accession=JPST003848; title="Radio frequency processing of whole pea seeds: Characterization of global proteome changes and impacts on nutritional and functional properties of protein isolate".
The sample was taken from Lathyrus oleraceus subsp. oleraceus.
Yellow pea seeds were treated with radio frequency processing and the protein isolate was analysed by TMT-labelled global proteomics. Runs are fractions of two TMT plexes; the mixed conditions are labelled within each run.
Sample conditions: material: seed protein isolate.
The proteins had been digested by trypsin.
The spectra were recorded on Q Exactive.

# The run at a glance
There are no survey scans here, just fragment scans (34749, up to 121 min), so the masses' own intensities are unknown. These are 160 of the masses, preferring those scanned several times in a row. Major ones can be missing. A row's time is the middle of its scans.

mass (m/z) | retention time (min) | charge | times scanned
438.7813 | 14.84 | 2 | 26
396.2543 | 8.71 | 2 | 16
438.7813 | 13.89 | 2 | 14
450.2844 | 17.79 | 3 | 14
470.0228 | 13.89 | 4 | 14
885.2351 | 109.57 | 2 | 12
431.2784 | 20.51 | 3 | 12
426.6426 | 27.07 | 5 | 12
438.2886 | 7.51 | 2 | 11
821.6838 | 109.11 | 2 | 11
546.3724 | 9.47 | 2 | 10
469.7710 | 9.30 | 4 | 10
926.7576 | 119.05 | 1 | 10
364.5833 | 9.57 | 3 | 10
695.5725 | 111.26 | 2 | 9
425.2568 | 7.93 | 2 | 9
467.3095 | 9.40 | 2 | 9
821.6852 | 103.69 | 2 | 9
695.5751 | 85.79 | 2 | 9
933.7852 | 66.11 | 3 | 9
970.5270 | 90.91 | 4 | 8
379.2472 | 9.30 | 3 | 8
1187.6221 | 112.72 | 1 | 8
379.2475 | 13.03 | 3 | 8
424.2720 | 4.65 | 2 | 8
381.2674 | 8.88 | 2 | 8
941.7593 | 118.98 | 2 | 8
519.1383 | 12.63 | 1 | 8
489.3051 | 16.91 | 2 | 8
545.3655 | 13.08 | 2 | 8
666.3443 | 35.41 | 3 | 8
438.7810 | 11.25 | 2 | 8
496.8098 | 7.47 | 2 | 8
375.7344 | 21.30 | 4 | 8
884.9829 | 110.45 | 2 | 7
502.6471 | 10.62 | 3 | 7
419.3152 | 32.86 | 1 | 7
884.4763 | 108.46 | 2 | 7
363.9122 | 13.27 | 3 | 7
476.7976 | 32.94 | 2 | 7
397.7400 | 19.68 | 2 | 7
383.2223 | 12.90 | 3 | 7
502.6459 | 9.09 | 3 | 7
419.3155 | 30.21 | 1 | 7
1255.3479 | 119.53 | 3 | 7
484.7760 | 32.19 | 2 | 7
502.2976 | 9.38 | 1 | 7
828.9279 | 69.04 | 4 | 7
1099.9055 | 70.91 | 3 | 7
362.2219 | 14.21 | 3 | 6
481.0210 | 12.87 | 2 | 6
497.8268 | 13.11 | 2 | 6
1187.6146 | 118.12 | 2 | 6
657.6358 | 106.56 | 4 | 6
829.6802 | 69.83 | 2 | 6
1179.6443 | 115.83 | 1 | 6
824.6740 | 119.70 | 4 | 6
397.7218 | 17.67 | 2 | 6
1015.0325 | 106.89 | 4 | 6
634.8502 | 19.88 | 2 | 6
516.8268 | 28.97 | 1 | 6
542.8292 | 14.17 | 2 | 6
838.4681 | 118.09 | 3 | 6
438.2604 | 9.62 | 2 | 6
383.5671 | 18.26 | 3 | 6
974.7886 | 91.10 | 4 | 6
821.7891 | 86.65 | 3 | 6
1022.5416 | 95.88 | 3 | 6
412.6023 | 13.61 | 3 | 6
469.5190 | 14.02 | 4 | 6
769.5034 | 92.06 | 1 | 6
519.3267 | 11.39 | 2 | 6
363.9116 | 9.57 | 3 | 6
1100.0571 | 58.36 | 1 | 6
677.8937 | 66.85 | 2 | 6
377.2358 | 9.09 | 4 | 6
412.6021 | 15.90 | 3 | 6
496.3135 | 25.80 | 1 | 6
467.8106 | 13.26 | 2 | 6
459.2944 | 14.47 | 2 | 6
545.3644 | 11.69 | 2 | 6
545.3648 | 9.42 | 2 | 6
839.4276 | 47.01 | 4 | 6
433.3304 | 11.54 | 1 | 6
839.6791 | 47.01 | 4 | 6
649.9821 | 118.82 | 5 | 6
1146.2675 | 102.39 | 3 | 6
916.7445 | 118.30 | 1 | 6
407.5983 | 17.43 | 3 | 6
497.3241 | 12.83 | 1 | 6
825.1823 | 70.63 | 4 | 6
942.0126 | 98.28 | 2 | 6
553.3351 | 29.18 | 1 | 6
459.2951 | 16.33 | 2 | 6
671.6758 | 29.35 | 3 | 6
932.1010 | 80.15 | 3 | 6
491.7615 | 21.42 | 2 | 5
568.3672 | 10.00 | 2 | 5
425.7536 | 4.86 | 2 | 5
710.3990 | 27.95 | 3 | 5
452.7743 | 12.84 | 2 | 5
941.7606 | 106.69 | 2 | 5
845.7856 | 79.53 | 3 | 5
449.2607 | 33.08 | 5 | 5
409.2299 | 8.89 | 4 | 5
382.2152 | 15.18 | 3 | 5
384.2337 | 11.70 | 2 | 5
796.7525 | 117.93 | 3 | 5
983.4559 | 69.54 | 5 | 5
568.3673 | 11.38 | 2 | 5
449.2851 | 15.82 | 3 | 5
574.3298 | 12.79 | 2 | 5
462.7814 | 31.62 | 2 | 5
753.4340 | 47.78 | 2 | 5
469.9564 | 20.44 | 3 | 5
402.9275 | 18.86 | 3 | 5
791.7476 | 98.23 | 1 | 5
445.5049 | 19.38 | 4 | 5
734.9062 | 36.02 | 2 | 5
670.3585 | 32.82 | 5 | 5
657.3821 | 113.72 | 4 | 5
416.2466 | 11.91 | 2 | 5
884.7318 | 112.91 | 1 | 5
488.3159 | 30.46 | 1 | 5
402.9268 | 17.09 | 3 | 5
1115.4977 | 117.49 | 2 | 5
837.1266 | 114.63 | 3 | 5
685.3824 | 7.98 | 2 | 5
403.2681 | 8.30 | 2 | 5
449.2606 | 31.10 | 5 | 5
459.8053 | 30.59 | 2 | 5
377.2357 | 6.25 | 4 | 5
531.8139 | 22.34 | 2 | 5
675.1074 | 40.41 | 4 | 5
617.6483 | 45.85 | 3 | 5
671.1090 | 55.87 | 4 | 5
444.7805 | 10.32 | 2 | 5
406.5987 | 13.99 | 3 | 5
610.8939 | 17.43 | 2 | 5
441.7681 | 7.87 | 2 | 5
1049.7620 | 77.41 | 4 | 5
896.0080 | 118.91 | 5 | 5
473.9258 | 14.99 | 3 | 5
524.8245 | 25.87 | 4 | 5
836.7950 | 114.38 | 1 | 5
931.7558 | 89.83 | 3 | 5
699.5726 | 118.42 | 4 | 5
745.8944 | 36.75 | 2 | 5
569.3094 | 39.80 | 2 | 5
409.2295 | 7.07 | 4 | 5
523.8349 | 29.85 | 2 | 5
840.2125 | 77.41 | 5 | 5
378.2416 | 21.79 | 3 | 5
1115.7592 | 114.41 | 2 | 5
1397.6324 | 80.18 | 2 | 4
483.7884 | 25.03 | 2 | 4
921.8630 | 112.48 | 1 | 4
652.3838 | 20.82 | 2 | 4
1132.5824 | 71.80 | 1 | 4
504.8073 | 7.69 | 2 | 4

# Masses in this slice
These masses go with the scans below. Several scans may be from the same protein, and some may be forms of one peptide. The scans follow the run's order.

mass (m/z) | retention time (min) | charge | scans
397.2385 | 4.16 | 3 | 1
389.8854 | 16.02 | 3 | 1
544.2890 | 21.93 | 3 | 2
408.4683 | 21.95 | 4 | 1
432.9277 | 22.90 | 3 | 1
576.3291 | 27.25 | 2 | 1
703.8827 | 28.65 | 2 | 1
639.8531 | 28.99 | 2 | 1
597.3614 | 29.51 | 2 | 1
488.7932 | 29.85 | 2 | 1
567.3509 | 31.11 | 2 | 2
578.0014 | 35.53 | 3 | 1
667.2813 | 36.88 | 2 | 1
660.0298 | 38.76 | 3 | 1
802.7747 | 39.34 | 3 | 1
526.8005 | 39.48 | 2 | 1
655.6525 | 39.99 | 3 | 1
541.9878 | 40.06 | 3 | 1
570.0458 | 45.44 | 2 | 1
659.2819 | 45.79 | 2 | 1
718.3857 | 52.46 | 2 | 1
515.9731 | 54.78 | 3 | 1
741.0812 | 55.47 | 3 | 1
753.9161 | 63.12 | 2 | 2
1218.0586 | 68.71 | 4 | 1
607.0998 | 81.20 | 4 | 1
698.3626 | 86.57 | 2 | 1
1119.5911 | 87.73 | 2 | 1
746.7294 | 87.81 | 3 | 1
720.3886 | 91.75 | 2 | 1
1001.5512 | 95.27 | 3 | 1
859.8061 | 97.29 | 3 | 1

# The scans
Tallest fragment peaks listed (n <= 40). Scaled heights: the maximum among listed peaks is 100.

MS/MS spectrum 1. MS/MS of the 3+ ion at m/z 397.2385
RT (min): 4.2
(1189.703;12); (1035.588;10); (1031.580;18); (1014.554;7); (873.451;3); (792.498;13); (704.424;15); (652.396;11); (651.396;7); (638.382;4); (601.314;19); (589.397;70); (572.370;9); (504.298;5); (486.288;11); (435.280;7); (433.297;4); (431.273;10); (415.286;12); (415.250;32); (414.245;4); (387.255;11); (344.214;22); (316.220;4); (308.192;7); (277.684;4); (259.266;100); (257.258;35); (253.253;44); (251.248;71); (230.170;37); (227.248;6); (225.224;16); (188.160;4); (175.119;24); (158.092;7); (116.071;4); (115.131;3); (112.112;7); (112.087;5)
Sequences that fit:
- [TMT6plex]-NAADGK[TMT6plex]R 0.99
Protein: Uncharacterized protein (KIW84_015425, A0A9D5BQR4)
Peak identities:
* 589.397 = y3
* 230.170 = whole tag
* 415.250 = b2
* 175.119 = y1
* 344.214 = b1
* 601.314 = b4
* 704.424 = y4
* 1189.703 = parent
* 486.288 = b3
* 387.255 = a2
* 572.370 = y3-NH3
* 158.092 = y1-NH3
* 112.087 = imm(R-NH3)
* 316.220 = a1

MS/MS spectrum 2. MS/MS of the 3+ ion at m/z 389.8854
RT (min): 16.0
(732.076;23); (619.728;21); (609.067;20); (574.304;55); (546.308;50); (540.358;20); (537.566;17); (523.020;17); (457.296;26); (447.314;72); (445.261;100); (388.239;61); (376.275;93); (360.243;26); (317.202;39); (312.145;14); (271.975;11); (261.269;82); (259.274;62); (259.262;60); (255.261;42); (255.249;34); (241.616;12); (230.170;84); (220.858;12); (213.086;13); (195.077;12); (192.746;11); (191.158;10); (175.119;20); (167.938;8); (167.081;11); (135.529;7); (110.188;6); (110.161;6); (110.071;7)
Sequences that fit:
- [TMT6plex]-SAGEM[Oxidation]AK[TMT6plex] 0.99
Protein: Uncharacterized protein (KIW84_015425, A0A9D5BQR4)
Peak identities:
* 445.261 = b3
* 376.275 = y1
* 230.170 = whole tag
* 447.314 = y2
* 388.239 = b2
* 574.304 = b4
* 546.308 = a4
* 317.202 = b1
* 360.243 = a2

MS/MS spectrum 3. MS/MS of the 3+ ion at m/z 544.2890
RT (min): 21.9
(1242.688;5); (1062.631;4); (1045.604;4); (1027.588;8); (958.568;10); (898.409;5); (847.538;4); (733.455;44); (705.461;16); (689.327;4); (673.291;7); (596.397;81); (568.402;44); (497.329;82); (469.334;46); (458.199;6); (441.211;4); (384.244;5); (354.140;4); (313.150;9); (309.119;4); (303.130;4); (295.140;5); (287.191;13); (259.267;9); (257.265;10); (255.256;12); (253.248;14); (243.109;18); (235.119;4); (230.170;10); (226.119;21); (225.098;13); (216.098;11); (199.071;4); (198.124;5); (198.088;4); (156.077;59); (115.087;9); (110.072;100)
Sequences that fit:
- [TMT6plex]-GPLVHPQSQSQSH 0.99
Protein: Legumin K (LEGK, P05693)
Peak identities:
* 110.072 = imm(H)
* 497.329 = b3
* 596.397 = b4
* 156.077 = y1
* 469.334 = a3
* 733.455 = b5
* 568.402 = a4
* 226.119 = internal-PQ
* 243.109 = y2
* 705.461 = a5
* 225.098 = y2-H2O
* 287.191 = b1
* 216.098 = internal-QS
* 958.568 = b7
* 230.170 = whole tag
* 313.150 = internal-PQS
* 1027.588 = b8-H2O
* 673.291 = y6
* 458.199 = y4
* 384.244 = b2
* 898.409 = y8
* 1242.688 = b10-H2O
* 295.140 = internal-PQS-H2O
* 198.124 = internal-PQ-CO
* 198.088 = internal-QS-H2O
* 1045.604 = b8
* 441.211 = internal-PQSQ
* 354.140 = y3-NH3
* 303.130 = internal-SQS
* 235.119 = internal-HP

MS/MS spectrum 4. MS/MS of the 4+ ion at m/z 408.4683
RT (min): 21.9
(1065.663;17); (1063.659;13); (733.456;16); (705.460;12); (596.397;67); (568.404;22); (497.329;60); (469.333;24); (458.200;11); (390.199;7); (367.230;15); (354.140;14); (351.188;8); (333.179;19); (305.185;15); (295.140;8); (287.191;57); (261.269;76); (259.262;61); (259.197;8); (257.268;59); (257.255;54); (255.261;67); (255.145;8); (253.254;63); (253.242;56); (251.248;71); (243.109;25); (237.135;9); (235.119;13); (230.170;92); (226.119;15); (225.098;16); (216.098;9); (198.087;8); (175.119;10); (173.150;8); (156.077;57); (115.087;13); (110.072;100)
Same neutral mass as scan 3, in a different charge state and at about the same time. Recurring here: that scan's b1, b3, b4, b5, y1, y2 and y4.
Sequences that fit:
- [TMT6plex]-GPLVHPQSQSQSH 0.99
Protein: Legumin K (LEGK, P05693)
Peak identities:
* 110.072 = imm(H)
* 230.170 = whole tag
* 596.397 = b4
* 497.329 = b3
* 287.191 = b1
* 156.077 = y1
* 243.109 = y2
* 469.333 = a3
* 568.404 = a4
* 225.098 = y2-H2O
* 733.456 = b5
* 367.230 = b5^2
* 354.140 = y3-NH3
* 705.460 = a5
* 458.200 = y4
* 259.197 = a1

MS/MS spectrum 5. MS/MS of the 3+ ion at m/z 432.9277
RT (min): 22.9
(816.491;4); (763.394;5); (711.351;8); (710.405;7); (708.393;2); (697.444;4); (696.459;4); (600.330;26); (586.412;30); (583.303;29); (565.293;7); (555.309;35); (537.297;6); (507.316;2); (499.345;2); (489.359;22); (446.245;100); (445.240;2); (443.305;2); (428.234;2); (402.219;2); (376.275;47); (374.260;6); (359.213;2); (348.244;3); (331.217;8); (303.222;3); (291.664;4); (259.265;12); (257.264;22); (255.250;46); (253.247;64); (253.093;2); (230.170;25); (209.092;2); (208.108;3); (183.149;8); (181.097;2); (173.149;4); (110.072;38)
Sequences that fit:
- [TMT6plex]-TDHQPIK[TMT6plex] 0.90
Protein: Small ribosomal subunit protein uS2 (KIW84_023188, A0A9D4YD50)
Peak identities:
* 446.245 = b2
* 376.275 = y1
* 110.072 = imm(H)
* 555.309 = a3
* 586.412 = y3
* 583.303 = b3
* 230.170 = whole tag
* 489.359 = y2
* 331.217 = b1
* 565.293 = b3-H2O
* 697.444 = y4-NH3
* 696.459 = y4-H2O
* 303.222 = a1
* 428.234 = b2-H2O
* 253.093 = internal-DH

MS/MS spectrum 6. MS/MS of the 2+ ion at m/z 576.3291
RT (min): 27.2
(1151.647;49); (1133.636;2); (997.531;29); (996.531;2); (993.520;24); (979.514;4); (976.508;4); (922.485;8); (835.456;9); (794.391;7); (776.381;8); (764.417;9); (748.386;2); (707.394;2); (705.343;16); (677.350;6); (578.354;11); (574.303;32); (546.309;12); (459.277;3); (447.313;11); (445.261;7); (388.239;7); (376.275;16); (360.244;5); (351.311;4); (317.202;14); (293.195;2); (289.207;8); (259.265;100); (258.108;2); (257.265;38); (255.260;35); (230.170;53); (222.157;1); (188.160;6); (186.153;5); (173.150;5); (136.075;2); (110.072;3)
Relative to scan 2, the neutral mass is about 15.99 Da lighter. Shared peaks include scan 2's b1, b2, b3, b4, y1 and y2.
Sequences that fit:
- [TMT6plex]-SAGEMAK[TMT6plex] 0.99
Protein: Uncharacterized protein (KIW84_015425, A0A9D5BQR4)
Peak identities:
* 230.170 = whole tag
* 1151.647 = parent
* 574.303 = b4
* 376.275 = y1
* 705.343 = b5
* 317.202 = b1
* 546.309 = a4
* 447.313 = y2
* 578.354 = y3
* 835.456 = y6
* 764.417 = y5
* 776.381 = b6
* 289.207 = a1
* 445.261 = b3
* 388.239 = b2
* 677.350 = a5
* 360.244 = a2
* 707.394 = y4
* 748.386 = a6
* 258.108 = internal-AGE

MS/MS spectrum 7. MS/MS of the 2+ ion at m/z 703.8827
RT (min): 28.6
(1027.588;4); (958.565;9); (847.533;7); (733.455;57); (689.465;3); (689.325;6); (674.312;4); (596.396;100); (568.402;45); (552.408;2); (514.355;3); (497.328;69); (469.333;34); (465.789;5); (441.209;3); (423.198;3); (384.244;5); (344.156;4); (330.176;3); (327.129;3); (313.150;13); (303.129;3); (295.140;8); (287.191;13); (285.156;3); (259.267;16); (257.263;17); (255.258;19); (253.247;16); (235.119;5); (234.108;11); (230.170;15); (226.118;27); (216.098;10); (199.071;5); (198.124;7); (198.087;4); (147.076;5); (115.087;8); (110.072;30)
Relative to scan 4, this peptide measures about 224.09 Da lighter. Shared peaks include that scan's b1, b3, b4 and b5. Moved by the same mass: scan 4's y4 to 234.108 (y2 here).
Sequences that fit:
- [TMT6plex]-GPLVHPQSQSQ 0.99
Protein: Legumin K (LEGK, P05693)
Peak identities:
* 596.396 = b4
* 497.328 = b3
* 733.455 = b5
* 568.402 = a4
* 469.333 = a3
* 110.072 = imm(H)
* 226.118 = internal-PQ
* 230.170 = whole tag
* 313.150 = internal-PQS
* 287.191 = b1
* 234.108 = y2
* 216.098 = y2-H2O
* 958.565 = b7
* 295.140 = internal-PQS-H2O
* 198.124 = internal-PQ-CO
* 147.076 = y1
* 384.244 = b2
* 235.119 = internal-HP
* 1027.588 = b8-H2O
* 674.312 = y6
* 344.156 = y3-H2O
* 441.209 = internal-PQSQ
* 303.129 = internal-SQS

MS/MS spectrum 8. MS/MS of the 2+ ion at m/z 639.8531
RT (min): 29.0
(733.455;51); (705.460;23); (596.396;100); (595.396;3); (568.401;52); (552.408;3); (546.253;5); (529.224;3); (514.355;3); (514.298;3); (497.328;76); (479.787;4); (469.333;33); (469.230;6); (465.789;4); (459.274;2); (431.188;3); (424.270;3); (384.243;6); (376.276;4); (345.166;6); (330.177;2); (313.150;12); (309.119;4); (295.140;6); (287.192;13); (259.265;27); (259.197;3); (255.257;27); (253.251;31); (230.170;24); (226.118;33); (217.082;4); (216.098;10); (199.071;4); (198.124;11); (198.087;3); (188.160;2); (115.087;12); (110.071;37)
Compared with scan 7, the neutral mass is about 128.06 Da lighter. Recurring here: that scan's b1, b2, b3, b4 and b5. Shifted by that mass: scan 7's y6 to 546.253 (y5 here).
Sequences that fit:
- [TMT6plex]-GPLVHPQSQS 0.99
Protein: Legumin K (LEGK, P05693)
Peak identities:
* 596.396 = b4
* 497.328 = b3
* 568.401 = a4
* 733.455 = b5
* 110.071 = imm(H)
* 226.118 = internal-PQ
* 469.333 = a3
* 230.170 = whole tag
* 705.460 = a5
* 287.192 = b1
* 313.150 = internal-PQS
* 198.124 = internal-PQ-CO
* 216.098 = y2-H2O
* 295.140 = internal-PQS-H2O
* 384.243 = b2
* 546.253 = y5
* 479.787 = b7^2
* 217.082 = y2-NH3
* 431.188 = y4-H2O
* 529.224 = y5-NH3
* 259.197 = a1
* 514.298 = b8-H2O^2

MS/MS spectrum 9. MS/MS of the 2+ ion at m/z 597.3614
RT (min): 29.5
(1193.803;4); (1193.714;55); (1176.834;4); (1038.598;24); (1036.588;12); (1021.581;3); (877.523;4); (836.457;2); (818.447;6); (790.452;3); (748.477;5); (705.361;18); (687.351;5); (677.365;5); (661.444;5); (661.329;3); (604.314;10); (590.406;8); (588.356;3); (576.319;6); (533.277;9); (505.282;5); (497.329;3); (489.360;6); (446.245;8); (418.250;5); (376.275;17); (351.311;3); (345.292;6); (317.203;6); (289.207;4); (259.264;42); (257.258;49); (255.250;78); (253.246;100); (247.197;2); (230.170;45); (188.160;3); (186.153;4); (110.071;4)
Sequences that fit:
- [TMT6plex]-SESATIK[TMT6plex] 0.50
- [TMT6plex]-SESATLK[TMT6plex] 0.50
Leucine and isoleucine cannot be told apart here.
Protein: non-specific serine/threonine protein kinase (KIW84_074361, A0A9D4VS56)
Peak identities (first sequence):
* 1193.714 = parent
* 230.170 = whole tag
* 705.361 = b5
* 376.275 = y1
* 604.314 = b4
* 533.277 = b3
* 446.245 = b2
* 590.406 = y3
* 317.203 = b1
* 576.319 = a4
* 489.360 = y2
* 818.447 = b6
* 687.351 = b5-H2O
* 418.250 = a2
* 677.365 = a5
* 748.477 = y5
* 661.444 = y4
* 505.282 = a3
* 877.523 = y6
* 289.207 = a1
* 588.356 = parent-H2O^2
* 790.452 = a6

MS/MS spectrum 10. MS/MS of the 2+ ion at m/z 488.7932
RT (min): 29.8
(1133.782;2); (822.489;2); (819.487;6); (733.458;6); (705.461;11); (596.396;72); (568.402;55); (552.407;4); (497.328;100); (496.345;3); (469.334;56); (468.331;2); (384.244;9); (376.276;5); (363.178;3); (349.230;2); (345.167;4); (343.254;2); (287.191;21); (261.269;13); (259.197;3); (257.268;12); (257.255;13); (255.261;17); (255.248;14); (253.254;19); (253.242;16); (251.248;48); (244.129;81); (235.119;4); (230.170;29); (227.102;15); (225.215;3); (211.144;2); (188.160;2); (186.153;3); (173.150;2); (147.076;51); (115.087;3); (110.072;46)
Compared with scan 8, this peptide measures about 302.12 Da lighter. Recurring here: that scan's b1, b2, b3, b4 and b5. Shifted by that mass: scan 8's y5 to 244.129 (y2 here).
Sequences that fit:
- [TMT6plex]-GPLVHPQ 0.98
Protein: Legumin K (LEGK, P05693)
Peak identities:
* 497.328 = b3
* 244.129 = y2
* 596.396 = b4
* 469.334 = a3
* 568.402 = a4
* 147.076 = y1
* 110.072 = imm(H)
* 230.170 = whole tag
* 287.191 = b1
* 227.102 = y2-NH3
* 705.461 = a5
* 384.244 = b2
* 733.458 = b5
* 235.119 = internal-HP
* 259.197 = a1
* 363.178 = y3-H2O
* 211.144 = internal-PL

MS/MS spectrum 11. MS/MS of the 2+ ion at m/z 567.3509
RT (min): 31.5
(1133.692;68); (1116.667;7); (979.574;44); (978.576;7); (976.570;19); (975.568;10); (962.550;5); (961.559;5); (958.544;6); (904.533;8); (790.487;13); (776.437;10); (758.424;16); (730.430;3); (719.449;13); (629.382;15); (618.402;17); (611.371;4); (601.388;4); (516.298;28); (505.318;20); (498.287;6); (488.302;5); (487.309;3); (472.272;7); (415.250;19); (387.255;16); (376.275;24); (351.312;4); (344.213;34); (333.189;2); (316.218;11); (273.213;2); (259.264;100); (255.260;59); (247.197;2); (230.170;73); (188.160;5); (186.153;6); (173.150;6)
Sequences that fit: none found

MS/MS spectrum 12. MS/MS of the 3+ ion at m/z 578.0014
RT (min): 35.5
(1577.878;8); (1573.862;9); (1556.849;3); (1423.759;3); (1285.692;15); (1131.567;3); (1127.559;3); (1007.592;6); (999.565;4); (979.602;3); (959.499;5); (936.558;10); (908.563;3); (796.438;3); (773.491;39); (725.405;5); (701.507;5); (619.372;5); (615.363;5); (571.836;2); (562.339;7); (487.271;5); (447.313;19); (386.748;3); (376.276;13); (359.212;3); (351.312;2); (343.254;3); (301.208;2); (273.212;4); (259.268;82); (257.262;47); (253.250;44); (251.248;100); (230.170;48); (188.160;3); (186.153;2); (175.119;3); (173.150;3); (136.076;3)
Sequences that fit:
- [TMT6plex]-AK[TMT6plex]DYAYDAK[TMT6plex] 0.99
Protein: Uncharacterized protein (KIW84_015425, A0A9D5BQR4)
Peak identities:
* 230.170 = whole tag
* 773.491 = b3
* 447.313 = y2
* 1285.692 = b7
* 376.276 = y1
* 936.558 = b4
* 562.339 = y3
* 1007.592 = b5
* 725.405 = y4
* 959.499 = y6
* 273.212 = a1
* 136.076 = imm(Y)
* 979.602 = a5
* 796.438 = y5
* 908.563 = a4
* 301.208 = b1

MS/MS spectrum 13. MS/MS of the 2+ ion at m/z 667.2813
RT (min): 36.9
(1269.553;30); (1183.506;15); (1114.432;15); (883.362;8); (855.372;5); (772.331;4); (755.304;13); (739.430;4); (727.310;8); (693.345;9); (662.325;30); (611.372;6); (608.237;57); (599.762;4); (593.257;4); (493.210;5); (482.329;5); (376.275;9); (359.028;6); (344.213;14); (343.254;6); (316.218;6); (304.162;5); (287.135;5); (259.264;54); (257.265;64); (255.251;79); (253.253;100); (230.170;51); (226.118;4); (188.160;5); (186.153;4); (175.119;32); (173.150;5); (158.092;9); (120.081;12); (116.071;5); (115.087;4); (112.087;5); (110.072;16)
Sequences that fit:
- [+229.1629]-NC[+45.9877]DFQM[+15.9949]ER 0.90
Protein: Small ribosomal subunit protein uS2 (KIW84_023188, A0A9D4YD50)
Peak identities:
* 608.237 = b3
* 230.170 = whole tag
* 175.119 = y1
* 662.325 = y5-CH4SO
* 344.213 = b1
* 755.304 = b4
* 120.081 = imm(F)
* 158.092 = y1-NH3
* 727.310 = a4
* 883.362 = b5
* 316.218 = a1
* 493.210 = b2
* 304.162 = y2
* 287.135 = y2-NH3
* 112.087 = imm(R-NH3)
* 855.372 = a5

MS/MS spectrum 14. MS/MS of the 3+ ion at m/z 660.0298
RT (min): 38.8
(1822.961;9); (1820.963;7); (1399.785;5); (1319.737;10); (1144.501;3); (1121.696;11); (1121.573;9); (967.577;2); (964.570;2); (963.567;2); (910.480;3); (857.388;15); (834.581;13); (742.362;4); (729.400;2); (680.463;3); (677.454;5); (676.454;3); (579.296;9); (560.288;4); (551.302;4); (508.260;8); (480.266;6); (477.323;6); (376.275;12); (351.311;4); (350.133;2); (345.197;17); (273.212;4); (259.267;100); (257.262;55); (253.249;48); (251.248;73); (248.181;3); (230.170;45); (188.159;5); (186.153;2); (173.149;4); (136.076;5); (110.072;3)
Sequences that fit:
- [TMT6plex]-DYAYDATDK[TMT6plex]TK[TMT6plex] 0.99
Protein: Uncharacterized protein (KIW84_015425, A0A9D5BQR4)
Peak identities:
* 230.170 = whole tag
* 345.197 = b1
* 857.388 = b5
* 834.581 = y3
* 376.275 = y1
* 1121.696 = y6
* 579.296 = b3
* 508.260 = b2
* 480.266 = a2
* 477.323 = y2
* 136.076 = imm(Y)
* 1399.785 = y8
* 742.362 = b4
* 551.302 = a3
* 1144.501 = b8
* 350.133 = internal-AYD

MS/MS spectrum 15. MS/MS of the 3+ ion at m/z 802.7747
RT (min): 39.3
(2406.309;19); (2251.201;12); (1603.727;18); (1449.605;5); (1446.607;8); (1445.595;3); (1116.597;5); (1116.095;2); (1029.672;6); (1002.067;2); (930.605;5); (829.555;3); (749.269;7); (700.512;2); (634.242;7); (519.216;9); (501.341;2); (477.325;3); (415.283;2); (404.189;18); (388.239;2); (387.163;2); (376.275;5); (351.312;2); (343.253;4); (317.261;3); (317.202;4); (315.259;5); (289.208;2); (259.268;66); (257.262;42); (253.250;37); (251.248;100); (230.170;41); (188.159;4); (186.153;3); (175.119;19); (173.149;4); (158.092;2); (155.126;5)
Sequences that fit:
- [TMT6plex]-IK[TMT6plex]ETVVGK[TMT6plex]DDDDNDR 0.99
Protein: Uncharacterized protein (KIW84_015425, A0A9D5BQR4)
Peak identities:
* 230.170 = whole tag
* 175.119 = y1
* 2406.309 = parent
* 404.189 = y3
* 519.216 = y4
* 634.242 = y5
* 749.269 = y6
* 1029.672 = b5
* 930.605 = b4
* 315.259 = a1
* 1116.597 = b14^2
* 343.253 = b1
* 829.555 = b3
* 415.283 = b3^2
* 387.163 = y3-NH3
* 158.092 = y1-NH3
* 1002.067 = b12^2
* 700.512 = b2

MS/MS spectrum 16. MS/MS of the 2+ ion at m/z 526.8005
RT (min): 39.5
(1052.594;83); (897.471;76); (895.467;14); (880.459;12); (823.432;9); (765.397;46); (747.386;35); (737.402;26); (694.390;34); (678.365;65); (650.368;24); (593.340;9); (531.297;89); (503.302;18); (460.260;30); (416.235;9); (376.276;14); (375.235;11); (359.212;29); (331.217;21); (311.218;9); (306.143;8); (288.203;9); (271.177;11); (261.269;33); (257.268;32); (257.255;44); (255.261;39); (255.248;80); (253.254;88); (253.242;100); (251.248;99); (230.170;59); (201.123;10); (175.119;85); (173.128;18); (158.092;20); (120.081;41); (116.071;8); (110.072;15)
Sequences that fit:
- [TMT6plex]-ETAFSIR 0.99
Protein: 60S ribosomal protein L17B (KIW84_071968, A0A9D4ZWK1)
Peak identities:
* 531.297 = b3
* 175.119 = y1
* 1052.594 = parent
* 678.365 = b4
* 230.170 = whole tag
* 765.397 = b5
* 120.081 = imm(F)
* 747.386 = b5-H2O
* 694.390 = y6
* 460.260 = b2
* 359.212 = b1
* 737.402 = a5
* 650.368 = a4
* 331.217 = a1
* 158.092 = y1-NH3
* 503.302 = a3
* 375.235 = y3
* 271.177 = y2-NH3
* 288.203 = y2
* 593.340 = y5
* 306.143 = internal-AFS

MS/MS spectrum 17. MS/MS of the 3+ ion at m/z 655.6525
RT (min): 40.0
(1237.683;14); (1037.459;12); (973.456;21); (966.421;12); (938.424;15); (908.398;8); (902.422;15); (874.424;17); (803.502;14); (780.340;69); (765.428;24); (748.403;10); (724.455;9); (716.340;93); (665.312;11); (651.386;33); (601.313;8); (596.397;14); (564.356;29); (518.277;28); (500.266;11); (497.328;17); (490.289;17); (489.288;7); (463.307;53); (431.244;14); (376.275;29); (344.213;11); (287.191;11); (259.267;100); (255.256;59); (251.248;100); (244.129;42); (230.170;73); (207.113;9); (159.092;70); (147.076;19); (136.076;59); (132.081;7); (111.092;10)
Sequences that fit:
- [TMT6plex]-NSSM[Oxidation]DWAYNSTSK[TMT6plex] 0.99
Protein: Uncharacterized protein (KIW84_015425, A0A9D5BQR4)
Peak identities:
* 716.340 = b5-CH4SO
* 230.170 = whole tag
* 159.092 = imm(W)
* 780.340 = b5
* 136.076 = imm(Y)
* 463.307 = y2
* 651.386 = y4
* 376.275 = y1
* 564.356 = y3
* 518.277 = b3
* 765.428 = y5
* 973.456 = b7-CH4SO
* 938.424 = a6
* 902.422 = b6-CH4SO
* 431.244 = b2
* 1037.459 = b7
* 966.421 = b6
* 344.213 = b1
* 665.312 = b4
* 500.266 = y7^2
* 748.403 = y5-NH3
* 601.313 = b4-CH4SO

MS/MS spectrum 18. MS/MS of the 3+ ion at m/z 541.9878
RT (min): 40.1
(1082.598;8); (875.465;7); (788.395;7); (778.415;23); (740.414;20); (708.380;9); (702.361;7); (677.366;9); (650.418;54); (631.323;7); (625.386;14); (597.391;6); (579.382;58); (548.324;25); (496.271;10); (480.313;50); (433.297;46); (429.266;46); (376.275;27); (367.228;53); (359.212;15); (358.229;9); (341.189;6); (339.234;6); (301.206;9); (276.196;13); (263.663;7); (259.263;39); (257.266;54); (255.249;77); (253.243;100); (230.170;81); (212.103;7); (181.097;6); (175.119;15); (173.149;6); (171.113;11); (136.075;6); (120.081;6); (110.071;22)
Sequences that fit:
- [TMT6plex]-HLVAVPTEDGK[TMT6plex] 0.99
Protein: GTP-binding protein (KIW84_057058, Q08151)
Peak identities:
* 230.170 = whole tag
* 579.382 = b3
* 650.418 = b4
* 367.228 = b1
* 480.313 = b2
* 433.297 = y2
* 376.275 = y1
* 548.324 = y3
* 778.415 = y5
* 110.071 = imm(H)
* 677.366 = y4
* 875.465 = y6
* 339.234 = a1

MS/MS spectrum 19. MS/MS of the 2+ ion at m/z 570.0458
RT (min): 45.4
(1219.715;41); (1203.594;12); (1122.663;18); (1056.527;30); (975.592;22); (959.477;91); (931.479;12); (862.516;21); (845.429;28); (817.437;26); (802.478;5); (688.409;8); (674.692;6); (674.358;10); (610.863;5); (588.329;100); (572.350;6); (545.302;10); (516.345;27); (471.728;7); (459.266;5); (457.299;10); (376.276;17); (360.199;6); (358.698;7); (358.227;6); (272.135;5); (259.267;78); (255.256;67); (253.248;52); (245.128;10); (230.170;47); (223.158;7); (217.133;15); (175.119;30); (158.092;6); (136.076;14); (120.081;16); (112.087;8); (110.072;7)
Sequences that fit: none found

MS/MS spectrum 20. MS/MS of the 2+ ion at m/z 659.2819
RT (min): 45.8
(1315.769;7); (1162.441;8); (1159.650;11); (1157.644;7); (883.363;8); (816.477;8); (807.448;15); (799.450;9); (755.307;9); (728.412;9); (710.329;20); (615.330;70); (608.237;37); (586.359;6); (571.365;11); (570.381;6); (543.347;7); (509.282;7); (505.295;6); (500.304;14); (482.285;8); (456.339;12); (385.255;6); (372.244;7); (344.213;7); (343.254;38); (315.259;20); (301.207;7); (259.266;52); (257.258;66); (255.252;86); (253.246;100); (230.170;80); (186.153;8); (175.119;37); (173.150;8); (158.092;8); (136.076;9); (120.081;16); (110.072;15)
Compared with scan 13, this peptide measures about 16.00 Da lighter. Recurring here: that scan's b1, b3, b4, b5 and y1.
Sequences that fit:
- [+229.1629]-NC[+45.9877]DFQMER 0.90
Protein: Small ribosomal subunit protein uS2 (KIW84_023188, A0A9D4YD50)
Peak identities:
* 230.170 = whole tag
* 608.237 = b3
* 175.119 = y1
* 710.329 = y5
* 120.081 = imm(F)
* 755.307 = b4
* 883.363 = b5
* 158.092 = y1-NH3
* 344.213 = b1
Likely interfering peptide: [TMT6plex]-AAQDIAAADLPSTHPIR (3+, m/z 659.36): b2 372.244, y3 385.255, b3 500.304, b4 615.330, b5 728.412, b6 799.450, y7 807.448

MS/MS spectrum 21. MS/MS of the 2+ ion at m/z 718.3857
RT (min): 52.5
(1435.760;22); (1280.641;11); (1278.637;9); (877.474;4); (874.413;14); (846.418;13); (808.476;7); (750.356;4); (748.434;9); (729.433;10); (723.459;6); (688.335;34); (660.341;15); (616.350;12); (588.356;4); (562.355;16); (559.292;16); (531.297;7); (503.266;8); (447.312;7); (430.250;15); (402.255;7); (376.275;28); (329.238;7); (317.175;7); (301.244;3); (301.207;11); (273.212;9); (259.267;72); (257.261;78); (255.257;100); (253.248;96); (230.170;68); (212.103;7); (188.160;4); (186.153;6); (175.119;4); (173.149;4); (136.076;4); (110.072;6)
Sequences that fit:
- [TMT6plex]-AEEEWWK[TMT6plex] 0.99
Protein: Co-chaperone protein p23 (KIW84_064525, A0A9D5A8A6)
Peak identities:
* 230.170 = whole tag
* 688.335 = b4
* 376.275 = y1
* 1435.760 = parent
* 559.292 = b3
* 562.355 = y2
* 430.250 = b2
* 660.341 = a4
* 874.413 = b5
* 846.418 = a5
* 301.207 = b1
* 748.434 = y3
* 273.212 = a1
* 531.297 = a3
* 402.255 = a2
* 877.474 = y4

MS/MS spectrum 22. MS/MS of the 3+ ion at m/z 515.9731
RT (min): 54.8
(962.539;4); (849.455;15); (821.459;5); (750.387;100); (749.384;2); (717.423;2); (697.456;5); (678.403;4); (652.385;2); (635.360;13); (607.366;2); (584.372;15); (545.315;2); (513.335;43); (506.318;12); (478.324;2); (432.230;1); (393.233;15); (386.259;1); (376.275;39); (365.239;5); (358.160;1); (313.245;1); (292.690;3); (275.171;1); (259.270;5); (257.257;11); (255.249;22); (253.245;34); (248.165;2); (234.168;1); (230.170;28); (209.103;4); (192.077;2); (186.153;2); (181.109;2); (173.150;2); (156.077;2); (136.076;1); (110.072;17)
Sequences that fit:
- [TMT6plex]-YLEDVLAHK[TMT6plex] 0.99
Protein: 60S ribosomal protein L17B (KIW84_071968, A0A9D4ZWK1)
Peak identities:
* 750.387 = b4
* 513.335 = y2
* 376.275 = y1
* 230.170 = whole tag
* 110.072 = imm(H)
* 849.455 = b5
* 393.233 = b1
* 584.372 = y3
* 635.360 = b3
* 506.318 = b2
* 821.459 = a5
* 697.456 = y4
* 365.239 = a1
* 962.539 = b6
* 209.103 = internal-AH
* 292.690 = y3^2
* 478.324 = a2
* 181.109 = internal-AH-CO
* 607.366 = a3
* 358.160 = internal-LED
* 136.076 = imm(Y)

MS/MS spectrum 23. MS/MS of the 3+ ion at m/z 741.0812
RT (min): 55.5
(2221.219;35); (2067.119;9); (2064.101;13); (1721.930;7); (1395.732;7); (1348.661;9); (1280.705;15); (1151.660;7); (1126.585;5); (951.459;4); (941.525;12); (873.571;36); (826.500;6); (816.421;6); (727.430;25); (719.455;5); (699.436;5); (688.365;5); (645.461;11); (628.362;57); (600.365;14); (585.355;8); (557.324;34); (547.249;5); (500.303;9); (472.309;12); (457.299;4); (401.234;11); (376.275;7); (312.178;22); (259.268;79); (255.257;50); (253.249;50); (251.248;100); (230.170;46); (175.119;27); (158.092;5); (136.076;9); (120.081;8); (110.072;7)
Sequences that fit:
- [TMT6plex]-GGGVGAVVDEYDVELK[TMT6plex]R 0.99
Protein: Uncharacterized protein (KIW84_015425, A0A9D5BQR4)
Peak identities:
* 628.362 = b6
* 230.170 = whole tag
* 873.571 = y5
* 2221.219 = parent
* 557.324 = b5
* 175.119 = y1
* 727.430 = b7
* 1280.705 = y8
* 600.365 = a6
* 472.309 = a4
* 941.525 = b9
* 645.461 = y3
* 401.234 = b3
* 136.076 = imm(Y)
* 1348.661 = b12
* 500.303 = b4
* 1151.660 = y7
* 1721.930 = y13
* 1395.732 = y9
* 826.500 = b8
* 158.092 = y1-NH3
* 699.436 = a7

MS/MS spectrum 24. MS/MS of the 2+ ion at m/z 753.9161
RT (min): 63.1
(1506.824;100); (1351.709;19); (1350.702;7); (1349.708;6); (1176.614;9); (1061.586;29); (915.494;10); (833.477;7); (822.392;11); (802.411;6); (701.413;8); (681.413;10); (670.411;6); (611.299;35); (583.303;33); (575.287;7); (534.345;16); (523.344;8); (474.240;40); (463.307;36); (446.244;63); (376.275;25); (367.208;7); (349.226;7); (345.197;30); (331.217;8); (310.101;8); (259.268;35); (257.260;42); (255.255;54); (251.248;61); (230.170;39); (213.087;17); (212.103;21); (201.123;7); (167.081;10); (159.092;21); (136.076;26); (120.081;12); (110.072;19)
Sequences that fit: unassigned

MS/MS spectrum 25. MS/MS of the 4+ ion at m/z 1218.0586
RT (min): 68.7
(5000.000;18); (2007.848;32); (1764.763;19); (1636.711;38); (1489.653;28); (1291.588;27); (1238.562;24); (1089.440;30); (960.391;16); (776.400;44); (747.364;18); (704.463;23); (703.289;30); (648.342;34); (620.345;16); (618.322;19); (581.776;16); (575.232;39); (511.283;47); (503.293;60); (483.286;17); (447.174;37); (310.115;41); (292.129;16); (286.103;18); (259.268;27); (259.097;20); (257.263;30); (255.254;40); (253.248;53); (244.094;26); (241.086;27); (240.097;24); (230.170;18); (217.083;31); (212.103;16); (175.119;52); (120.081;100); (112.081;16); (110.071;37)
Sequences that fit:
- [TMT6plex]-SGHHQQEEESEEQNEGN[Deamidated]SVLSGVSSEFLAQTFNTEEDTAK[TMT6plex] via the M+1 peak 0.20
- [TMT6plex]-SGHHQQEEESEEQNEGNSVLSGVSSEFLAQTFN[Deamidated]TEEDTAK[TMT6plex] via the M+1 peak 0.15
- [TMT6plex]-SGHHQQEEESEEQNEGNSVLSGVSSEFLAQTFNTEEDTAK[TMT6plex] via the M+2 peak 0.10
- [TMT6plex]-SGHHQQEEESEEQN[Deamidated]EGNSVLSGVSSEFLAQTFNTEEDTAK[TMT6plex] via the M+1 peak 0.05
- anything else 0.50
Either deamidation, or the instrument picked a heavier isotope.
Protein: Legumin K (LEGK, P05693), if the peptide is right
Peak identities (first sequence):
* 120.081 = imm(F)
* 511.283 = b3
* 776.400 = b5
* 1636.711 = b12
* 110.071 = imm(H)
* 648.342 = b4
* 2007.848 = b15
* 1489.653 = b11-H2O
* 1291.588 = b9
* 1764.763 = b13
* 230.170 = whole tag
* 483.286 = a3
* 620.345 = a4
* 581.776 = b8^2

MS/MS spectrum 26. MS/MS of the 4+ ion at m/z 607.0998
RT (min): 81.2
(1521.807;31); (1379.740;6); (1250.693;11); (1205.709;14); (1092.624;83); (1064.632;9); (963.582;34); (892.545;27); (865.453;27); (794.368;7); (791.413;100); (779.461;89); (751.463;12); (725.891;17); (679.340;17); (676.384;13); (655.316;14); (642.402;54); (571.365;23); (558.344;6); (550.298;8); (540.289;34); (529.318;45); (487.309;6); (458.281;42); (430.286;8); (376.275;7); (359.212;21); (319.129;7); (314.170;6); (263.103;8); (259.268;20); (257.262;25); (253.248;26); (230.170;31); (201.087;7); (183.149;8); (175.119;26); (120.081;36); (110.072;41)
Sequences that fit:
- [TMT6plex]-VEIAHIAELIELPIDHVER 0.99
Protein: 26S proteasome regulatory subunit rpn6 (KIW84_050854, A0A9D4WII6)
Peak identities:
* 779.461 = b5
* 1092.624 = b8
* 642.402 = b4
* 458.281 = b2
* 110.072 = imm(H)
* 963.582 = b7
* 540.289 = y4
* 230.170 = whole tag
* 865.453 = y7
* 892.545 = b6
* 175.119 = y1
* 571.365 = b3
* 1205.709 = b9
* 655.316 = y5
* 751.463 = a5
* 1064.632 = a8
* 430.286 = a2
* 201.087 = internal-AE
* 314.170 = internal-EIA
Likely interfering peptide: [TMT6plex]-EVAFDIAAEK[TMT6plex]VDEVFER (4+, m/z 607.08): b3 529.318, y4 550.298, b4 676.384, y5 679.340, b5 791.413, y6 794.368, y8 1250.693, y9 1379.740, y11 1521.807

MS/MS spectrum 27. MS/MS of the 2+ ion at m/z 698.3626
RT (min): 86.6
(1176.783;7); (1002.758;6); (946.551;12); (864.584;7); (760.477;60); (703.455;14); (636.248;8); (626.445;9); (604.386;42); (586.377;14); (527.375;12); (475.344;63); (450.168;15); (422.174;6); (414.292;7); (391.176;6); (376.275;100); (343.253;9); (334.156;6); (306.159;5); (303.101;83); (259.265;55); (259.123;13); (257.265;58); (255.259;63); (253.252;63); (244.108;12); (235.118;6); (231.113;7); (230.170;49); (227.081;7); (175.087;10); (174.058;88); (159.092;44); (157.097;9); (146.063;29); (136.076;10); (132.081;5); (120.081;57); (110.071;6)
Sequences that fit:
- [Acetyl]-MEFWGVEVK[TMT6plex] 0.99
Protein: C2H2-type domain-containing protein (KIW84_031431, A0A9D4XVS3)
Peak identities:
* 376.275 = y1
* 174.058 = b1
* 303.101 = b2
* 475.344 = y2
* 760.477 = y5
* 120.081 = imm(F)
* 230.170 = whole tag
* 159.092 = imm(W)
* 604.386 = y3
* 146.063 = a1
* 450.168 = b3
* 703.455 = y4
* 586.377 = y3-H2O
* 244.108 = internal-WG
* 946.551 = y6
* 157.097 = internal-GV
* 636.248 = b4
* 422.174 = a3
* 391.176 = internal-FWG
* 334.156 = internal-FW
* 306.159 = internal-FW-CO

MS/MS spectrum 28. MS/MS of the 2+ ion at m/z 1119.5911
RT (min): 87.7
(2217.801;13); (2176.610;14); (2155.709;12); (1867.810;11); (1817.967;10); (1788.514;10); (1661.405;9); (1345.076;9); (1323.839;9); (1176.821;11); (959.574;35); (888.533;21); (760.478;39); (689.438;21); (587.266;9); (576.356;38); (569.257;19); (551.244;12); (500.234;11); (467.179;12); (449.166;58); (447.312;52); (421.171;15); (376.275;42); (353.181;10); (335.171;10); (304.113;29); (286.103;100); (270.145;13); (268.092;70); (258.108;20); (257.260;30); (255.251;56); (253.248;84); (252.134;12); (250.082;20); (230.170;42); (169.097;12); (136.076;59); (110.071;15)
Sequences that fit:
- [Acetyl]-SSSYLPATTESIAQALEAK[TMT6plex] 0.99
Protein: 26S proteasome regulatory subunit rpn6 (KIW84_050854, A0A9D4WII6)
Peak identities:
* 286.103 = b3-H2O
* 136.076 = imm(Y)
* 449.166 = b4-H2O
* 447.312 = y2
* 230.170 = whole tag
* 376.275 = y1
* 760.478 = y5
* 576.356 = y3
* 959.574 = y7
* 304.113 = b3
* 689.438 = y4
* 888.533 = y6
* 270.145 = internal-PAT
* 467.179 = b4
* 169.097 = internal-PA
* 252.134 = internal-PAT-H2O
* 500.234 = internal-PATTE
* 587.266 = internal-PATTES

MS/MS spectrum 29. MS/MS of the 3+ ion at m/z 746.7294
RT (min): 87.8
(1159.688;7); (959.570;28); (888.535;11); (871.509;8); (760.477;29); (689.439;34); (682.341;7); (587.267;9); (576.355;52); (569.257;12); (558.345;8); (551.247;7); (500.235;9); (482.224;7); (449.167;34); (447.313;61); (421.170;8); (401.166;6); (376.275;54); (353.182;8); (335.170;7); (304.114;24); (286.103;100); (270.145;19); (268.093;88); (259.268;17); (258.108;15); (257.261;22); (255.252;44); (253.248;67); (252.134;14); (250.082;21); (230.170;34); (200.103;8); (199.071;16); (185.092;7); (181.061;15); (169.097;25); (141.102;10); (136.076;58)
The same neutral mass as scan 28, at another charge and at about the same time. The peaks in common include scan 28's b3, y1, y2, y3, y4, y5, y6 and y7.
Sequences that fit:
- [Acetyl]-SSSYLPATTESIAQALEAK[TMT6plex] 0.99
Protein: 26S proteasome regulatory subunit rpn6 (KIW84_050854, A0A9D4WII6)
Peak identities:
* 286.103 = b3-H2O
* 447.313 = y2
* 136.076 = imm(Y)
* 376.275 = y1
* 576.355 = y3
* 689.439 = y4
* 449.167 = b4-H2O
* 230.170 = whole tag
* 760.477 = y5
* 959.570 = y7
* 169.097 = internal-PA
* 304.114 = b3
* 270.145 = internal-PAT
* 199.071 = b2-H2O
* 252.134 = internal-PAT-H2O
* 888.535 = y6
* 141.102 = internal-PA-CO
* 500.235 = internal-PATTE
* 587.267 = internal-PATTES
* 200.103 = internal-AQ
* 871.509 = y6-NH3
* 558.345 = y3-H2O
* 1159.688 = y9

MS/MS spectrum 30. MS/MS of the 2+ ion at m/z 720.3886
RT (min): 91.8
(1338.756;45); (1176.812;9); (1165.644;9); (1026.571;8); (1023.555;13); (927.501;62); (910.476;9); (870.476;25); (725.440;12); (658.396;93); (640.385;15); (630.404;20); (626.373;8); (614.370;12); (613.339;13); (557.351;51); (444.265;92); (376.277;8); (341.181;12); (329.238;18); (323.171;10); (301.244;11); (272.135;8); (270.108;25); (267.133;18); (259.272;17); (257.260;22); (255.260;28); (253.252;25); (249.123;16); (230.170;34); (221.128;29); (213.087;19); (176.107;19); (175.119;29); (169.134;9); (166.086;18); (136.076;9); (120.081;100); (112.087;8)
Sequences that fit:
- [TMT6plex]-VDLTPDGVFTF 0.99
Protein: Co-chaperone protein p23 (KIW84_064525, A0A9D5A8A6)
Peak identities:
* 120.081 = imm(F)
* 658.396 = b4
* 444.265 = b2
* 927.501 = b7
* 557.351 = b3
* 230.170 = whole tag
* 870.476 = b6
* 270.108 = internal-PDG
* 630.404 = a4
* 213.087 = internal-PD
* 166.086 = y1
* 267.133 = y2
* 329.238 = b1
* 249.123 = y2-H2O
* 640.385 = b4-H2O
* 301.244 = a1
* 1026.571 = b8

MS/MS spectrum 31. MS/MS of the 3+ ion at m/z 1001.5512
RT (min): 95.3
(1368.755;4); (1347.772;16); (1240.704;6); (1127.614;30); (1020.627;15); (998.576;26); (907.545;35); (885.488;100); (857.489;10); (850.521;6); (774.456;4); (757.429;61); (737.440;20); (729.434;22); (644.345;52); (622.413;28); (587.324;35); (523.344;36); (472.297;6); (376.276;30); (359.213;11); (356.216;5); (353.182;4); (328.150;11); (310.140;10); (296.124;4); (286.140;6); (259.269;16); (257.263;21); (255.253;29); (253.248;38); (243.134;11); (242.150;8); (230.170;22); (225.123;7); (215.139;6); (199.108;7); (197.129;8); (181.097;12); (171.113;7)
Sequences that fit:
- [TMT6plex]-ELDGIQIELQATDPTEIGLDVFK[TMT6plex] 0.99
Protein: Actin-depolymerizing factor 3 (KIW84_071698, A0A9D4VK68)
Peak identities:
* 885.488 = b6
* 757.429 = b5
* 644.345 = b4
* 523.344 = y2
* 587.324 = b3
* 907.545 = y6
* 376.276 = y1
* 1127.614 = b8
* 622.413 = y3
* 998.576 = b7
* 729.434 = a5
* 230.170 = whole tag
* 737.440 = y4
* 1347.772 = y10
* 1020.627 = y7
* 181.097 = internal-PT-H2O
* 328.150 = internal-PTE
* 359.213 = b1
* 243.134 = internal-IE
* 310.140 = internal-PTE-H2O
* 857.489 = a6
* 242.150 = internal-IQ
* 225.123 = internal-IE-H2O
* 171.113 = internal-GI
* 199.108 = internal-PT
* 472.297 = b2
* 1240.704 = b9
* 286.140 = internal-LDG
* 850.521 = y5
* 215.139 = internal-IE-CO
* 356.216 = internal-IEL
* 1368.755 = b10

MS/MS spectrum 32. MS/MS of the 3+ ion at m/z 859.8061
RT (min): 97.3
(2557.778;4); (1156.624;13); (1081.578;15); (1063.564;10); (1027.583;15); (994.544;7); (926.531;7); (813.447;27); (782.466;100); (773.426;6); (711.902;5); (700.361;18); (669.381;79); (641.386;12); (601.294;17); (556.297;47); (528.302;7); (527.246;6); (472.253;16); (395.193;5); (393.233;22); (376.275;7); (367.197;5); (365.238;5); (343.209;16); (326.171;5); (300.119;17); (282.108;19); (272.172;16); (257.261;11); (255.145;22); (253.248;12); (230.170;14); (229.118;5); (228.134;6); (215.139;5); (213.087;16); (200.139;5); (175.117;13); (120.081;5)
Sequences that fit:
- [TMT6plex]-YYILPDSLNLETLLVEEAPR 0.99
Protein: Small nuclear ribonucleoprotein Sm D1 (KIW84_032231, A0A9D4XXF5)
Peak identities:
* 782.466 = b4
* 669.381 = b3
* 556.297 = b2
* 813.447 = y7
* 255.145 = y2-NH3
* 393.233 = b1
* 282.108 = internal-PDS-H2O
* 700.361 = y6
* 300.119 = internal-PDS
* 601.294 = y5
* 272.172 = y2
* 343.209 = y3
* 213.087 = internal-PD
* 472.253 = y4
* 1027.583 = y9
* 1081.578 = b7
* 230.170 = whole tag
* 1156.624 = y10
* 175.117 = y1
* 641.386 = a3
* 1063.564 = b7-H2O
* 994.544 = b6
* 528.302 = a2
* 926.531 = y8
* 527.246 = internal-PDSLN
* 228.134 = internal-LN
* 229.118 = internal-VE
* 215.139 = internal-TL
* 326.171 = internal-LPD
* 200.139 = internal-LN-CO
* 365.238 = a1

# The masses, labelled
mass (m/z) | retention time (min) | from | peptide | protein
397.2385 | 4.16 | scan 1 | [TMT6plex]-NAADGK[TMT6plex]R | Uncharacterized protein (A0A9D5BQR4)
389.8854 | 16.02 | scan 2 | [TMT6plex]-SAGEM[Oxidation]AK[TMT6plex] | Uncharacterized protein (A0A9D5BQR4)
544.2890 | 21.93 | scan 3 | [TMT6plex]-GPLVHPQSQSQSH | LEGK
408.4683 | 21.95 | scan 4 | [TMT6plex]-GPLVHPQSQSQSH | LEGK
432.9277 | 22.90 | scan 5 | [TMT6plex]-TDHQPIK[TMT6plex] | Small ribosomal subunit protein uS2 (A0A9D4YD50)
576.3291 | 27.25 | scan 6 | [TMT6plex]-SAGEMAK[TMT6plex] | Uncharacterized protein (A0A9D5BQR4)
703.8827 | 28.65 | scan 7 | [TMT6plex]-GPLVHPQSQSQ | LEGK
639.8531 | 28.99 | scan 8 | [TMT6plex]-GPLVHPQSQS | LEGK
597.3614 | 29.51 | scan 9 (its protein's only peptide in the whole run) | [TMT6plex]-SESATIK[TMT6plex] (I or L uncertain) | non-specific serine/threonine protein kinase (A0A9D4VS56) (rests on one peptide)
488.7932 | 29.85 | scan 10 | [TMT6plex]-GPLVHPQ | LEGK
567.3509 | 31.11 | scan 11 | not assigned | -
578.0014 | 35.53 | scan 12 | [TMT6plex]-AK[TMT6plex]DYAYDAK[TMT6plex] | Uncharacterized protein (A0A9D5BQR4)
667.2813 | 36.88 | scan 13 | [+229.1629]-NC[+45.9877]DFQM[+15.9949]ER | Small ribosomal subunit protein uS2 (A0A9D4YD50)
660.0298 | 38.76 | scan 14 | [TMT6plex]-DYAYDATDK[TMT6plex]TK[TMT6plex] | Uncharacterized protein (A0A9D5BQR4)
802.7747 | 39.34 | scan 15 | [TMT6plex]-IK[TMT6plex]ETVVGK[TMT6plex]DDDDNDR | Uncharacterized protein (A0A9D5BQR4)
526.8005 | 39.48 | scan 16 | [TMT6plex]-ETAFSIR | 60S ribosomal protein L17B (A0A9D4ZWK1)
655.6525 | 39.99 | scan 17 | [TMT6plex]-NSSM[Oxidation]DWAYNSTSK[TMT6plex] | Uncharacterized protein (A0A9D5BQR4)
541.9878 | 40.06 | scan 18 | [TMT6plex]-HLVAVPTEDGK[TMT6plex] | GTP-binding protein (Q08151)
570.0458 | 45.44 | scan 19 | not assigned | -
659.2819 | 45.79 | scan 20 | [+229.1629]-NC[+45.9877]DFQMER | Small ribosomal subunit protein uS2 (A0A9D4YD50)
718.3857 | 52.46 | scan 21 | [TMT6plex]-AEEEWWK[TMT6plex] | Co-chaperone protein p23 (A0A9D5A8A6)
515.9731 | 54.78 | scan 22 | [TMT6plex]-YLEDVLAHK[TMT6plex] | 60S ribosomal protein L17B (A0A9D4ZWK1)
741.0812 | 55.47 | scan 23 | [TMT6plex]-GGGVGAVVDEYDVELK[TMT6plex]R | Uncharacterized protein (A0A9D5BQR4)
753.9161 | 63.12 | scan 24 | not assigned | -
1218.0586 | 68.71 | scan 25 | [TMT6plex]-SGHHQQEEESEEQNEGN[Deamidated]SVLSGVSSEFLAQTFNTEEDTAK[TMT6plex] via the M+1 peak (only a guess) | LEGK, if the peptide is right
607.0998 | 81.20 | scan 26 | [TMT6plex]-VEIAHIAELIELPIDHVER | 26S proteasome regulatory subunit rpn6 (A0A9D4WII6)
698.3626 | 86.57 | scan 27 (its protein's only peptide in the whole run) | [Acetyl]-MEFWGVEVK[TMT6plex] | C2H2-type domain-containing protein (A0A9D4XVS3) (rests on one peptide)
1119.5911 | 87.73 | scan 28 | [Acetyl]-SSSYLPATTESIAQALEAK[TMT6plex] | 26S proteasome regulatory subunit rpn6 (A0A9D4WII6)
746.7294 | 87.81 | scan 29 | [Acetyl]-SSSYLPATTESIAQALEAK[TMT6plex] | 26S proteasome regulatory subunit rpn6 (A0A9D4WII6)
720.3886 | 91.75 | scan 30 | [TMT6plex]-VDLTPDGVFTF | Co-chaperone protein p23 (A0A9D5A8A6)
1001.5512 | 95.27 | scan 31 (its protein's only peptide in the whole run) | [TMT6plex]-ELDGIQIELQATDPTEIGLDVFK[TMT6plex] | Actin-depolymerizing factor 3 (A0A9D4VK68) (rests on one peptide)
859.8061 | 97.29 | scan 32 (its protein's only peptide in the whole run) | [TMT6plex]-YYILPDSLNLETLLVEEAPR | Small nuclear ribonucleoprotein Sm D1 (A0A9D4XXF5) (rests on one peptide)

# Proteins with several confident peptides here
- Scans 1, 2, 6, 12, 14, 15, 17 and 23: 7 peptides of Uncharacterized protein (KIW84_015425, A0A9D5BQR4). These scans cover residues 50-69, 152-160, 227-237, 282-288 and 305-336 of its 363 residues.
- Scans 3, 4, 7, 8 and 10: 4 peptides of Legumin K (LEGK, P05693). These scans cover residues 338-350 of its 350 residues. Scan 25 may belong here too.
- Scans 5, 13 and 20: 2 peptides of Small ribosomal subunit protein uS2 (KIW84_023188, A0A9D4YD50). These scans cover residues 34-41 and 134-140 of its 302 residues.
- Scans 16 and 22: 2 peptides of 60S ribosomal protein L17B (KIW84_071968, A0A9D4ZWK1). These scans cover residues 73-79 and 89-97 of its 215 residues.
- Scans 21 and 30: 2 peptides of Co-chaperone protein p23 (KIW84_064525, A0A9D5A8A6). These scans cover residues 30-40 and 82-88 of its 182 residues.
- Scans 26, 28 and 29: 2 peptides of 26S proteasome regulatory subunit rpn6 (KIW84_050854, A0A9D4WII6). These scans cover residues 2-20 and 344-362 of its 422 residues.